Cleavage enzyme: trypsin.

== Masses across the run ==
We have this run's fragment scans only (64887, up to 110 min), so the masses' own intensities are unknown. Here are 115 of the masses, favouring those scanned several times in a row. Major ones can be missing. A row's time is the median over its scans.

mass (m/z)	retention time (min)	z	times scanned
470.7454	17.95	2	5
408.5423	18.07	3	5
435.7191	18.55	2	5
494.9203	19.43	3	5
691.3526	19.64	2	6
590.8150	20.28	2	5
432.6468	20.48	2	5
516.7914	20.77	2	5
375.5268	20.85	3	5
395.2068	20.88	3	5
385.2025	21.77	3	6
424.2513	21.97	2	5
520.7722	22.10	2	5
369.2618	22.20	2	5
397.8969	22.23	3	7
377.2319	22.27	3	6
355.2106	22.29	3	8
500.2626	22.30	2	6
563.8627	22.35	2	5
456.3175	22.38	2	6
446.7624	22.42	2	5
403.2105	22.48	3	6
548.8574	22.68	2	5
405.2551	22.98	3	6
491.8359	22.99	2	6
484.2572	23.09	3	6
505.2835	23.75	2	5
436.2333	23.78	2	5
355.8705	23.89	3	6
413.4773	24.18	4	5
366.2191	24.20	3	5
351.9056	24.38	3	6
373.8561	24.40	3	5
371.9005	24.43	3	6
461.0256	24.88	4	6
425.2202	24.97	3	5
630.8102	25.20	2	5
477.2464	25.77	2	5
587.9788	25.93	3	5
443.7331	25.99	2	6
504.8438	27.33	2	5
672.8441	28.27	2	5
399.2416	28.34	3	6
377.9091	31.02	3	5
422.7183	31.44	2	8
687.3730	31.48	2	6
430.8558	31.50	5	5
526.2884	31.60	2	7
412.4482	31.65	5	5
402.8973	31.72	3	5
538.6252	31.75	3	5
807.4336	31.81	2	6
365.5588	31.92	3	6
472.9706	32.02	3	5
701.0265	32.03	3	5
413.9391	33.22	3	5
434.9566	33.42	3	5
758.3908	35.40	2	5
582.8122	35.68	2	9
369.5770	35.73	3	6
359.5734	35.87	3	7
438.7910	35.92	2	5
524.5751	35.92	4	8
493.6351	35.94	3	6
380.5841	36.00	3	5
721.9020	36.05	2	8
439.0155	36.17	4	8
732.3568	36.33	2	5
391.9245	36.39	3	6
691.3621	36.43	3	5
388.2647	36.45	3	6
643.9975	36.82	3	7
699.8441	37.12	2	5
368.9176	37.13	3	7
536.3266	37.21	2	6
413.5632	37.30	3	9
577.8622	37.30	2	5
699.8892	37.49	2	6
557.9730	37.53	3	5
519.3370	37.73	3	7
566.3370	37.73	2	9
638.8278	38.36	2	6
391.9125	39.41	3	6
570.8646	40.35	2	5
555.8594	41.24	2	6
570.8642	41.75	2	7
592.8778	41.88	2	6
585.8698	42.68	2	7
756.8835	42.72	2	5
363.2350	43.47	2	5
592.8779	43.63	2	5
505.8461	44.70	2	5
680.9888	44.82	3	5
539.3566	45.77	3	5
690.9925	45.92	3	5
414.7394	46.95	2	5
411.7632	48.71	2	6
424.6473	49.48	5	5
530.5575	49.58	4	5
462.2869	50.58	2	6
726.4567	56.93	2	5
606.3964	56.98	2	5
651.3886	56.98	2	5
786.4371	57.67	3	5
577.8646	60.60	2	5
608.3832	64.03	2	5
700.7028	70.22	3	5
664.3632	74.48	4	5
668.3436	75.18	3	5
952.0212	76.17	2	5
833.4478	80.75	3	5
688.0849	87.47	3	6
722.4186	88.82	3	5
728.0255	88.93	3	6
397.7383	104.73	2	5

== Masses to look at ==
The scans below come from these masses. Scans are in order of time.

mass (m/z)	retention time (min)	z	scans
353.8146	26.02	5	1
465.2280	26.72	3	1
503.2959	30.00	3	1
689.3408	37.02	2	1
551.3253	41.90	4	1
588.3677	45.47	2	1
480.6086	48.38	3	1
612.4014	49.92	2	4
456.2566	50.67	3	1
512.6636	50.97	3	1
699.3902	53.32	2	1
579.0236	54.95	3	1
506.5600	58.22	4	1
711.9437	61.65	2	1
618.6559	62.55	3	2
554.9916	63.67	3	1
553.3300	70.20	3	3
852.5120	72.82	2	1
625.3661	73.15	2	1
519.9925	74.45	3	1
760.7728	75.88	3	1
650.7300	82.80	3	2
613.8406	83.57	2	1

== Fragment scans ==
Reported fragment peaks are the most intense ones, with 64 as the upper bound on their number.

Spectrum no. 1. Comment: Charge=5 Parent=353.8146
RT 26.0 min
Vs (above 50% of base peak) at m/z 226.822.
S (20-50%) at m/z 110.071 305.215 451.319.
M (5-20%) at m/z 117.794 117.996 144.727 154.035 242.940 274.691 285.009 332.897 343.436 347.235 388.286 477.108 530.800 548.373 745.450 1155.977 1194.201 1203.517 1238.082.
Best hit: not identified

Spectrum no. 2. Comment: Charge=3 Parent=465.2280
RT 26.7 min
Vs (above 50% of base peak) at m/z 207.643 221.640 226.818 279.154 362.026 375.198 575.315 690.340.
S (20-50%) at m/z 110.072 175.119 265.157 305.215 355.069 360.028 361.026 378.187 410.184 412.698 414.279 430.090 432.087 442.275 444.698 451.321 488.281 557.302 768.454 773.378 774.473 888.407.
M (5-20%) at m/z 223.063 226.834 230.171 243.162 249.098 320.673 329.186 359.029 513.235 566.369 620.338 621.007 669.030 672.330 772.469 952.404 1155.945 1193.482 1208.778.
Best hit: (+304.21)-HDM(+15.99)DSLAER
Reliability: confident, 99%
Fragment ions:
110.072	immonium H
175.119	y1
221.640	b1²⁺
279.154	b2²⁺
305.215	whole tag
375.198	y3
410.184	b4²⁺
414.279	a1
442.275	b1
444.698	b5-H2O²⁺
488.281	y4
557.302	b2
575.315	y5
672.330	y6-H2O
690.340	y6
773.378	y7-CH4SO
888.407	y8-CH4SO
952.404	y8

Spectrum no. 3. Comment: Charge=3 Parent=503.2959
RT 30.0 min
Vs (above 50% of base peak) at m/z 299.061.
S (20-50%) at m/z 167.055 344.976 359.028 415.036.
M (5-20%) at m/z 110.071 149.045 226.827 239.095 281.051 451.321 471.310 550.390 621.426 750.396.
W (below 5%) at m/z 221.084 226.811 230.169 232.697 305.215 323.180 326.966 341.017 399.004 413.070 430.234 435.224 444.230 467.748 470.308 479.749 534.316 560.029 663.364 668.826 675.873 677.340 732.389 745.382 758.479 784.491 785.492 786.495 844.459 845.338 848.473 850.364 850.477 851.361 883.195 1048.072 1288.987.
Best hit: (+304.21)-QTESHAVK(+304.21)
Reliability: probable, 90%
Fragment ions:
110.071	immonium H
305.215	whole tag
435.224	b5-H2O²⁺
444.230	b5²⁺
451.321	y1
479.749	b6²⁺
534.316	b2
550.390	y2
621.426	y3
663.364	b3
732.389	b4-H2O
750.396	b4
758.479	y4

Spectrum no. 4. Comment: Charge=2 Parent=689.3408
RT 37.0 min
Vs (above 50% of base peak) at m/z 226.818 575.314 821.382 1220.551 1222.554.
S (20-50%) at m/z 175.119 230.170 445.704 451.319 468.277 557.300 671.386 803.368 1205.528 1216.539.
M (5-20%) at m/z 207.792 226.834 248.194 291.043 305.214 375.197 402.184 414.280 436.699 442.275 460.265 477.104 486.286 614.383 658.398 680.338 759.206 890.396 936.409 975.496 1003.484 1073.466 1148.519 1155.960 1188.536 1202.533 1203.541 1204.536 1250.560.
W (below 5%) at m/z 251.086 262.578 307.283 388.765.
Compared with scan 2, this peptide measures about 16.00 Da lighter. Recurring here: that scan's b1, b2, y1, y3 and y5. Moved by the same mass, divided by the ion's charge: scan 2's b4²⁺ to 402.184, y8 to 936.409.
Best hit: (+304.21)-HDMDSLAER
Reliability: confident, 99%
Fragment ions:
175.119	y1
305.214	whole tag
375.197	y3
402.184	b4²⁺
414.280	a1
436.699	b5-H2O²⁺
442.275	b1
445.704	b5²⁺
557.300	b2
575.314	y5
680.338	p-H2O²⁺
803.368	b4
821.382	y7
890.396	b5
936.409	y8
1003.484	b6

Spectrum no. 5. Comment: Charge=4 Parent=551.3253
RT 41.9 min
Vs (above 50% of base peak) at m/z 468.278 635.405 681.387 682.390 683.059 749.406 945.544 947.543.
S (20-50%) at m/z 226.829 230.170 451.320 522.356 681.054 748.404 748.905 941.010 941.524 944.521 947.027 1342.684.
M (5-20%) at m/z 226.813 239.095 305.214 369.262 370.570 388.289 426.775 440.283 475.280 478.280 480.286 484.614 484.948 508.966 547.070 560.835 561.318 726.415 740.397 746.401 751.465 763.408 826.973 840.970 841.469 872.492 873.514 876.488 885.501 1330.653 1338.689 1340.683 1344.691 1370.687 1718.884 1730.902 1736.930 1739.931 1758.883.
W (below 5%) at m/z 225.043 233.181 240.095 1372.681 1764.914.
Best hit: (+304.21)-K(+304.21)DREWQTQAK(+304.21)
Reliability: probable, 90%
Fragment ions:
305.214	whole tag
369.262	b1²⁺
426.775	b2²⁺
451.320	y1
484.614	b6³⁺
484.948	b6³⁺ 13C
522.356	y2
547.070	p-NH3⁴⁺
560.835	b4-NH3²⁺
726.415	b6²⁺
751.465	y4
840.970	b8²⁺
841.469	b8²⁺ 13C
876.488	b9²⁺

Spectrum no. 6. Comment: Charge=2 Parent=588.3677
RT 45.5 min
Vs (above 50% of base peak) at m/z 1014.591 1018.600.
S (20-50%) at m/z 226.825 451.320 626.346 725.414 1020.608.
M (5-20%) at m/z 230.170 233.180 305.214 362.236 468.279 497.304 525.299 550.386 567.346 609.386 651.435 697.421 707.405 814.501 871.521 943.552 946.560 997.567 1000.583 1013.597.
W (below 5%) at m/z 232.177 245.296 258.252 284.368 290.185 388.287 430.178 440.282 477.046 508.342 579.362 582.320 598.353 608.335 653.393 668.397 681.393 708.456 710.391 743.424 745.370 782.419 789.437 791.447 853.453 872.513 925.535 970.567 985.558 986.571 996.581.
Best hit: (+42.01)-ILGLQTGK(+304.21)
Reliability: likely, 80%
Fragment ions:
305.214	whole tag
451.320	y1
508.342	y2
567.346	b5
579.362	p-H2O²⁺
609.386	y3
668.397	b6
697.421	a7
707.405	b7-H2O
725.414	b7

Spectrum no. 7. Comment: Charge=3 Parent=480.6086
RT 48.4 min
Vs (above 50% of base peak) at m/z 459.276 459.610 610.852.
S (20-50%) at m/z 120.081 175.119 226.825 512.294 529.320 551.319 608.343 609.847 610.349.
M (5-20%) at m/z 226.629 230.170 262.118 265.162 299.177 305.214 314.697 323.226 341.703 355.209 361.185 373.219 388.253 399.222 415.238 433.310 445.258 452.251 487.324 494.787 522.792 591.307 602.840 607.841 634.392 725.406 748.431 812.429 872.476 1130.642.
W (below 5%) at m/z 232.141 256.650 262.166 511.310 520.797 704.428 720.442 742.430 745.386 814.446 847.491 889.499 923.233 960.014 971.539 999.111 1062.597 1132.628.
Best hit: (+304.21)-M(+15.99)VFNVPTRR
Reliability: confident, 99%
Fragment ions:
120.081	immonium F
175.119	y1
256.650	y4-NH3²⁺
265.162	y4²⁺
305.214	whole tag
314.697	y5²⁺
355.209	int(PTR)
361.185	int(VFN)
415.238	y3-NH3
445.258	y7²⁺
452.251	b1
459.276	p-CH4SO³⁺
459.610	p-CH4SO³⁺ 13C
494.787	y8²⁺
511.310	y4-H2O
512.294	y4-NH3
529.320	y4
551.319	b2
634.392	b3-CH4SO
725.406	y6-NH3
742.430	y6
748.431	b4-CH4SO
812.429	b4
872.476	y7-NH3
889.499	y7
971.539	y8-NH3

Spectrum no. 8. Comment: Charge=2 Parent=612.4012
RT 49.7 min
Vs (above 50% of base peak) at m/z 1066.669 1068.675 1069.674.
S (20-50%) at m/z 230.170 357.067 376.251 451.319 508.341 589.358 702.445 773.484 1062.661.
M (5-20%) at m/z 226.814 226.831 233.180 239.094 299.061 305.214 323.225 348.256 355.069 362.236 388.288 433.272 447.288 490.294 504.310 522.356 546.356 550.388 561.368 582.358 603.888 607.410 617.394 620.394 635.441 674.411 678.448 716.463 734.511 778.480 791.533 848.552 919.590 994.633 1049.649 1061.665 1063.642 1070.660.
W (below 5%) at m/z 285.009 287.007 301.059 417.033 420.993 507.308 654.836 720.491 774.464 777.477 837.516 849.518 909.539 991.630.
Best hit: (+304.21)-GLAAGVK(+304.21)
Reliability: possible, 60%
Not ruled out: (+304.21)-GALAGVK(+304.21) - unlikely, 35%
Two adjacent residues could be the other way round.
Fragment ions (best match):
305.214	whole tag
362.236	b1
451.319	y1
546.356	b3
550.388	y2
603.888	p-NH3²⁺
607.410	y3
617.394	b4
674.411	b5
678.448	y4
773.484	b6

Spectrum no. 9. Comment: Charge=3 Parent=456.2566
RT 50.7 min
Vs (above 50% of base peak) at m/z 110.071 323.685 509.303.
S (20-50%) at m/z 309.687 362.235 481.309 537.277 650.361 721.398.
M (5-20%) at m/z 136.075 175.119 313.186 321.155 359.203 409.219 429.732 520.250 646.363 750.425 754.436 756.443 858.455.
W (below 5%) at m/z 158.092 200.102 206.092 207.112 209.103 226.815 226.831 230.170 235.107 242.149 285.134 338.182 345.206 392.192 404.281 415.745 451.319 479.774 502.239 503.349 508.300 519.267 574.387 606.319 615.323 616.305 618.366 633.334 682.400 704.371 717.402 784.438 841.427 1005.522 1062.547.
Best hit: (+304.21)-GFHALQAYR
Reliability: confident, 99%
Fragment ions:
110.071	immonium H
136.075	immonium Y
158.092	y1-NH3
175.119	y1
200.102	int(QA)
207.112	int(AY-CO)
209.103	int(HA)
235.107	int(AY)
242.149	int(LQ)
285.134	int(FH)
313.186	int(ALQ)
321.155	y2-NH3
323.685	b3²⁺
338.182	y2
359.203	b4²⁺
362.235	b1
392.192	y3-NH3
409.219	y3
415.745	b5²⁺
429.732	y7²⁺
479.774	b6²⁺
481.309	a2
509.303	b2
519.267	y4-H2O
520.250	y4-NH3
537.277	y4
618.366	a3
633.334	y5-NH3
646.363	b3
650.361	y5
704.371	y6-NH3
717.402	b4
721.398	y6
841.427	y7-NH3
858.455	y7
1005.522	y8

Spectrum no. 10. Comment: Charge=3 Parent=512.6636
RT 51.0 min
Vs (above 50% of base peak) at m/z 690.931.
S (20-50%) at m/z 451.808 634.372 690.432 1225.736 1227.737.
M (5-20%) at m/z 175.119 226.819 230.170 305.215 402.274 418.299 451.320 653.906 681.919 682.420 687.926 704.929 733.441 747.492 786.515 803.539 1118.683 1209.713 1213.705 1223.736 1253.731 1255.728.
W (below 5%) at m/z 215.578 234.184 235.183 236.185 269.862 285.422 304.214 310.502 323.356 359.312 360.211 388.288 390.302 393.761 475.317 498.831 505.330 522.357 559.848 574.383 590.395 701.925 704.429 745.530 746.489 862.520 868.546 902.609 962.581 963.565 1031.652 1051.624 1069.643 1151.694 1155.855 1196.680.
Best hit: (+304.21)-ISEVPVK(+304.21)R
Reliability: confident, 99%
Fragment ions:
175.119	y1
304.214	y2²⁺
305.215	whole tag
390.302	a1
393.761	y4-NH3²⁺
402.274	y4²⁺
418.299	b1
451.808	y5²⁺
505.330	b2
559.848	y7²⁺
590.395	y2-NH3
634.372	b3
733.441	b4
786.515	y4-NH3
803.539	y4
902.609	y5
1031.652	y6
1118.683	y7

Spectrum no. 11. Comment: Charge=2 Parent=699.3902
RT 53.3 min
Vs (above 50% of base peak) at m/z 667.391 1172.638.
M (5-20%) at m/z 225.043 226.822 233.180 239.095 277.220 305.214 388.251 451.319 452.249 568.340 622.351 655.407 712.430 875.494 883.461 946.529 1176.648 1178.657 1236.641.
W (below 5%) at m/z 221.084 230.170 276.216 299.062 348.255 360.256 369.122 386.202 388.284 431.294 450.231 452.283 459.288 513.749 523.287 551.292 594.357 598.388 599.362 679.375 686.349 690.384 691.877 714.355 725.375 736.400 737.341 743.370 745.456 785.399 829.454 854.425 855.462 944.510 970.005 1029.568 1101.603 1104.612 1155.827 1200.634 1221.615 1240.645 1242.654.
Best hit: (+304.21)-M(+15.99)AYGGFK(+304.21)
Reliability: confident, 99%
Fragment ions:
305.214	whole tag
451.319	y1
452.249	b1
459.288	b2-CH4SO
523.287	b2
598.388	y2
622.351	b3-CH4SO
655.407	y3
667.391	p-CH4SO²⁺
679.375	b4-CH4SO
686.349	b3
690.384	p-H2O²⁺
712.430	y4
743.370	b4
875.494	y5
883.461	b6-CH4SO
946.529	y6

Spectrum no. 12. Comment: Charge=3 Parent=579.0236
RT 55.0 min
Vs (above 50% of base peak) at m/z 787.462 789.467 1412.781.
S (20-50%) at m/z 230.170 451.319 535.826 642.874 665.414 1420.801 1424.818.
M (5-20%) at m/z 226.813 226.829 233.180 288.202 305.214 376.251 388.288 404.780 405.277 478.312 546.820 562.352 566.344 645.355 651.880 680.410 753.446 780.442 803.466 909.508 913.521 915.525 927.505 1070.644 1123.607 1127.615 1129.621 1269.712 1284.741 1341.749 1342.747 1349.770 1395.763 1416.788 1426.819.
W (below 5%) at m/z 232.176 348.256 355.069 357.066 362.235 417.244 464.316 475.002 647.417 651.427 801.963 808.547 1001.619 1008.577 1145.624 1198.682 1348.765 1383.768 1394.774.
Best hit: (+304.21)-AK(+304.21)FDVDK(+304.21)
Reliability: confident, 99%
Fragment ions:
305.214	whole tag
348.256	a1
376.251	b1
404.780	b2²⁺
451.319	y1
478.312	b3²⁺
535.826	b4²⁺
566.344	y2
642.874	b6²⁺
665.414	y3
680.410	y6²⁺
780.442	y4
808.547	b2
927.505	y5
1070.644	b4
1284.741	b6

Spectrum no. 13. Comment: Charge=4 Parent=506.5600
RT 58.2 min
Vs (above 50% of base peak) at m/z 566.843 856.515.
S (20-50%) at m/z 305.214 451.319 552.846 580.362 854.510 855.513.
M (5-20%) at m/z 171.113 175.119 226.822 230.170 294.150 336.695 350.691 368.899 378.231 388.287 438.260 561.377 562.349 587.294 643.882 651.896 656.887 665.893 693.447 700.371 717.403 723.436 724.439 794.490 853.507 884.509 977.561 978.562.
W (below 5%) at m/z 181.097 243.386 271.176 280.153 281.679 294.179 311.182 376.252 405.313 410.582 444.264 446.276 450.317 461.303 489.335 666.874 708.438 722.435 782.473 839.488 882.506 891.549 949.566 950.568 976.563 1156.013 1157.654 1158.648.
Best hit: PGRFELK(+304.21)PTLEK(+304.21)
Reliability: confident, 99%
Fragment ions:
281.679	y2-H2O²⁺
294.150	b5²⁺
305.214	whole tag
311.182	b3
350.691	b6²⁺
378.231	b7³⁺
410.582	b8³⁺
444.264	b9³⁺
446.276	y5²⁺
451.319	y1
562.349	y2-H2O
566.843	b7²⁺
580.362	y2
587.294	b5
656.887	b9-H2O²⁺
665.893	b9²⁺
693.447	y3
700.371	b6
722.435	b10²⁺
794.490	y4
891.549	y5

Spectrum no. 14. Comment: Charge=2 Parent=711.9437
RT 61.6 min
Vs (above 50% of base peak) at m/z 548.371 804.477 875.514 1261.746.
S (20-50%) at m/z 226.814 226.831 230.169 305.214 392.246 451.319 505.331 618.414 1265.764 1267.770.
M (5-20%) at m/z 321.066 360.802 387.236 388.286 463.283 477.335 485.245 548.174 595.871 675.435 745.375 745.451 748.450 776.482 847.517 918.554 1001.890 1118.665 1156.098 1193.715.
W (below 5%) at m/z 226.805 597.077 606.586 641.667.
Best hit: (+304.21)-SLLGEAPK(+304.21)
Reliability: confident, 99%
Fragment ions:
305.214	whole tag
392.246	b1
451.319	y1
477.335	a2
505.331	b2
548.371	y2
618.414	b3
675.435	b4
748.450	y4
776.482	a5
804.477	b5
847.517	a6
875.514	b6
918.554	y6

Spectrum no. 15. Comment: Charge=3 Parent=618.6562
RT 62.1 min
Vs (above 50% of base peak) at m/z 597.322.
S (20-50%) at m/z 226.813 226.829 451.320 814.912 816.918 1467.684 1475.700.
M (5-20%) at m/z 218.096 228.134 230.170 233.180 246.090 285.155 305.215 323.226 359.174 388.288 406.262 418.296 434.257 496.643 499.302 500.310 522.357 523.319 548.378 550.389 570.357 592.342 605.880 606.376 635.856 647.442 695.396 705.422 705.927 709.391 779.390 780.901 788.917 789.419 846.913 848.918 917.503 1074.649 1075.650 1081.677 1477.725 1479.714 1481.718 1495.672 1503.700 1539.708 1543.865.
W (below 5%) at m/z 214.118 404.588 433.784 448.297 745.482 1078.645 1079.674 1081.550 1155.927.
Best hit: (+304.21)-EK(+304.21)MWSFM(+15.99)DR
Reliability: probable, 90%
Fragment ions:
305.215	whole tag
406.262	a1
433.784	b2²⁺
434.257	b1
499.302	b3²⁺
592.342	b4²⁺
597.322	p-CH4SO³⁺
635.856	b5²⁺
709.391	b6²⁺

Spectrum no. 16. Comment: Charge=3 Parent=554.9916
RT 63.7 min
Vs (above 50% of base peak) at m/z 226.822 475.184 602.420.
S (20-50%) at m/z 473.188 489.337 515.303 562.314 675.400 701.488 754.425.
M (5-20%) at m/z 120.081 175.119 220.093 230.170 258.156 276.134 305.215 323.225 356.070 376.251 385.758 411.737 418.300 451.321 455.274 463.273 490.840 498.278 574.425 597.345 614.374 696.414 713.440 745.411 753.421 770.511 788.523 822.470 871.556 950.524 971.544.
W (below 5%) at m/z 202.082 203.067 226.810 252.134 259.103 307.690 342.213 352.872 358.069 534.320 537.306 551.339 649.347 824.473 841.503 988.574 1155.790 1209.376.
Best hit: (+304.21)-AGEIFQVVPSRR
Reliability: confident, 99%
Fragment ions:
120.081	immonium F
175.119	y1
258.156	y4²⁺
305.215	whole tag
307.690	y5²⁺
376.251	b1
498.278	y4-NH3
515.303	y4
534.320	a3
562.314	b3
597.345	y5-NH3
614.374	y5
675.400	b4
696.414	y6-NH3
713.440	y6
822.470	b5
824.473	y7-NH3
841.503	y7
950.524	b6
971.544	y8-NH3
988.574	y8

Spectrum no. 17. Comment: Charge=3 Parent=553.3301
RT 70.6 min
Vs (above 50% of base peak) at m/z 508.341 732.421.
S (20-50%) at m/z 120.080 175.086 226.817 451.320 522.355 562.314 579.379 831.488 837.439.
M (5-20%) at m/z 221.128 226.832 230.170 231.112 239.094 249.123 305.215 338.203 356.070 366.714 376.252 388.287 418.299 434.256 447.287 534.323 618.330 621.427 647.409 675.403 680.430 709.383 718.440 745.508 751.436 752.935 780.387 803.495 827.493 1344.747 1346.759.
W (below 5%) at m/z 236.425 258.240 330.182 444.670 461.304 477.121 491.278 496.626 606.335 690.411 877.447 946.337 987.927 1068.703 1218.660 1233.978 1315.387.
Best hit: (+304.21)-EGAIGVFTAGK(+304.21)
Reliability: confident, 99%
Fragment ions:
120.080	immonium F
221.128	int(FT-CO)
231.112	int(FT-H2O)
249.123	int(FT)
305.215	whole tag
434.256	b1
451.320	y1
491.278	b2
508.341	y2
534.323	a3
562.314	b3
579.379	y3
647.409	a4
675.403	b4
680.430	y4
732.421	b5
803.495	a6
827.493	y5
831.488	b6

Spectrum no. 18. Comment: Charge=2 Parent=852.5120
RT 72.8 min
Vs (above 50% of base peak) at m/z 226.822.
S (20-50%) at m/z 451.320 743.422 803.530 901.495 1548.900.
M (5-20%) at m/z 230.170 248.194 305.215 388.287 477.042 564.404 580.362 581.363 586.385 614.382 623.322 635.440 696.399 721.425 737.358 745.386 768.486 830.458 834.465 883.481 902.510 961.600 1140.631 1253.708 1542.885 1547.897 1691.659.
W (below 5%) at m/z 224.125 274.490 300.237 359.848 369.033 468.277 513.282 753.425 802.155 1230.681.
Best hit: (+304.21)-D(-18.01)LVESAPAALK(+304.21)
Reliability: probable, 85%
Fragment ions:
305.215	whole tag
451.320	y1
564.404	y2
586.385	a3
614.382	b3
635.440	y3
743.422	b4
803.530	y5
830.458	b5
883.481	b6-H2O
901.495	b6
961.600	y7
1140.631	b9
1253.708	b10

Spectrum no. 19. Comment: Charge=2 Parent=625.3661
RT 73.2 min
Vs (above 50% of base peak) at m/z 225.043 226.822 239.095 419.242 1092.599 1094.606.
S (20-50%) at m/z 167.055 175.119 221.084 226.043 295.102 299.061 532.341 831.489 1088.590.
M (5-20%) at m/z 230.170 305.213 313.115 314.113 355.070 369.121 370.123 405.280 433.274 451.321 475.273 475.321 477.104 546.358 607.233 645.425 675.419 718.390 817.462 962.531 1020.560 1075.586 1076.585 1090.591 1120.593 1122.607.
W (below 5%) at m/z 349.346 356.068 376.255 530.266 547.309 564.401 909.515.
Best hit: (+304.21)-QVIADMLR
Reliability: confident, 99%
Fragment ions:
175.119	y1
305.213	whole tag
405.280	a1
419.242	y3
433.274	b1
532.341	b2
645.425	b3
718.390	y6
817.462	y7
831.489	b5
962.531	b6

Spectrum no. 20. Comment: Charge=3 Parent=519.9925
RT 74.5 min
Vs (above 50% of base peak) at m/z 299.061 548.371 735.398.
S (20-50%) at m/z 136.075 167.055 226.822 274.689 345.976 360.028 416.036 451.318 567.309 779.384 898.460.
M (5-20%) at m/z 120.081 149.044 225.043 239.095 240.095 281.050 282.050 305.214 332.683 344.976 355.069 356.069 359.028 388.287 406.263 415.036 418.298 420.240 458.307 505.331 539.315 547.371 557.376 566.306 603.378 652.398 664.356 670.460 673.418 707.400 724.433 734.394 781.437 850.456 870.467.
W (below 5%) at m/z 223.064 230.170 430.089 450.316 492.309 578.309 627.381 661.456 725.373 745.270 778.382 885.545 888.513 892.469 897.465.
Best hit: (+304.21)-TVPASQIVAIVR
Reliability: probable, 90%
Fragment ions:
305.214	whole tag
406.263	b1
458.307	y4
505.331	b2
557.376	y5
670.460	y6
673.418	b4
885.545	y8
888.513	b6

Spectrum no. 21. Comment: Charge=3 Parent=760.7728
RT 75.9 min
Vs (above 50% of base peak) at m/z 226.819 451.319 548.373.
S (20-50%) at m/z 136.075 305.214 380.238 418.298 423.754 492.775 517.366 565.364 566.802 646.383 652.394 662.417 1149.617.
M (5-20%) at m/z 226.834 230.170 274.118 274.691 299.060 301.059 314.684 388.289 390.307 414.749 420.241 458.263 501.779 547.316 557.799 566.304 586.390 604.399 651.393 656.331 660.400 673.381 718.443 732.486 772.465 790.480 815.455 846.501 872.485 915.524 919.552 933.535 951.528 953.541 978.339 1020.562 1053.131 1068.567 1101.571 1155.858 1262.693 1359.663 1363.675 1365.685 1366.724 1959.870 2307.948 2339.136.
Best hit: (+304.21)-LNNLSSSELVSAVNPK(+304.21)
Reliability: confident, 99%
Fragment ions:
274.691	y2²⁺
305.214	whole tag
390.307	a1
418.298	b1
451.319	y1
548.373	y2
646.383	b3
662.417	y3
846.501	b5
915.524	b6-H2O
919.552	y6
933.535	b6
1020.562	b7
1149.617	b8
1262.693	b9

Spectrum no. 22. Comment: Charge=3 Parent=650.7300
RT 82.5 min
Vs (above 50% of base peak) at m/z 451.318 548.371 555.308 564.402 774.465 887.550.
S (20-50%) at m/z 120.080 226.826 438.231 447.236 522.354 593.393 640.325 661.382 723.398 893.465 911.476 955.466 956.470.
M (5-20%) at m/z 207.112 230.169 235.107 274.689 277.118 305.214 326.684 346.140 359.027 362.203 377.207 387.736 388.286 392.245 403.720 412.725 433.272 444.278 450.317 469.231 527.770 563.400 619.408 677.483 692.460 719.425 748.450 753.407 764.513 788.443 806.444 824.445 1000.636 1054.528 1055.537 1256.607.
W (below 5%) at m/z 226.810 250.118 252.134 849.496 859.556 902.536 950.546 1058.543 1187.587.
Best hit: (+304.21)-QLDLLITTEAPK(+304.21)
Reliability: confident, 99%
Fragment ions:
274.689	y2²⁺
305.214	whole tag
433.272	b1
451.318	y1
548.371	y2
619.408	y3
661.382	b3
748.450	y4
774.465	b4
849.496	y5
859.556	a5
887.550	b5
950.546	y6
1000.636	b6
Probably mixed in: (+304.21)-GYDLSDVMAVAAK(+304.21), charge 3, m/z 650.03; its peaks: y2 522.354, y3 593.393, b3 640.325, y4 692.460, b4 753.407, b6 955.466, b7 1054.528, b9 1256.607

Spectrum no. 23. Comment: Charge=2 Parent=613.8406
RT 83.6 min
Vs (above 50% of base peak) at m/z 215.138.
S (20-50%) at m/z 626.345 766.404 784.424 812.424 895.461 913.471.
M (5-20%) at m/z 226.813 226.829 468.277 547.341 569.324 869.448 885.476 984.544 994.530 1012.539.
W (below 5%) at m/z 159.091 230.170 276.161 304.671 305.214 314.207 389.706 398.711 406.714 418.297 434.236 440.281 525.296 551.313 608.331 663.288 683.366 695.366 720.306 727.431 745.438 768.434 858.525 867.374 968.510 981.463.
Best hit: (+304.21)-YTGWTVPV
Reliability: confident, 99%
Fragment ions:
159.091	immonium W
215.138	y2
305.214	whole tag
314.207	y3
440.281	a1
468.277	b1
551.313	b2-H2O
569.324	b2
608.331	b3-H2O
626.345	b3
784.424	a4
812.424	b4
885.476	a5
895.461	b5-H2O
913.471	b5
984.544	a6
994.530	b6-H2O
1012.539	b6

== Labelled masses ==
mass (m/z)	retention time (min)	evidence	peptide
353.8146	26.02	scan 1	unlabelled
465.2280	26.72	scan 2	(+304.21)-HDM(+15.99)DSLAER
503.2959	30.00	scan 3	(+304.21)-QTESHAVK(+304.21)
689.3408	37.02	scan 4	(+304.21)-HDMDSLAER
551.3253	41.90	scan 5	(+304.21)-K(+304.21)DREWQTQAK(+304.21)
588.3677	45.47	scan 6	(+42.01)-ILGLQTGK(+304.21) (uncertain)
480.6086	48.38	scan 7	(+304.21)-M(+15.99)VFNVPTRR
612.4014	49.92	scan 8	(+304.21)-GLAAGVK(+304.21) (uncertain)
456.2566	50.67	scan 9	(+304.21)-GFHALQAYR
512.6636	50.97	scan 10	(+304.21)-ISEVPVK(+304.21)R
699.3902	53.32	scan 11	(+304.21)-M(+15.99)AYGGFK(+304.21)
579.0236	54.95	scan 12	(+304.21)-AK(+304.21)FDVDK(+304.21)
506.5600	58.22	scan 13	PGRFELK(+304.21)PTLEK(+304.21)
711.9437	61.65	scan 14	(+304.21)-SLLGEAPK(+304.21)
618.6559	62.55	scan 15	(+304.21)-EK(+304.21)MWSFM(+15.99)DR
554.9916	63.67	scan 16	(+304.21)-AGEIFQVVPSRR
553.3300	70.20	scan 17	(+304.21)-EGAIGVFTAGK(+304.21)
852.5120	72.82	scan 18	(+304.21)-D(-18.01)LVESAPAALK(+304.21)
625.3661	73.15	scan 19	(+304.21)-QVIADMLR
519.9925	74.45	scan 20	(+304.21)-TVPASQIVAIVR
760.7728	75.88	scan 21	(+304.21)-LNNLSSSELVSAVNPK(+304.21)
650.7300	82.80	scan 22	(+304.21)-QLDLLITTEAPK(+304.21)
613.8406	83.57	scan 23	(+304.21)-YTGWTVPV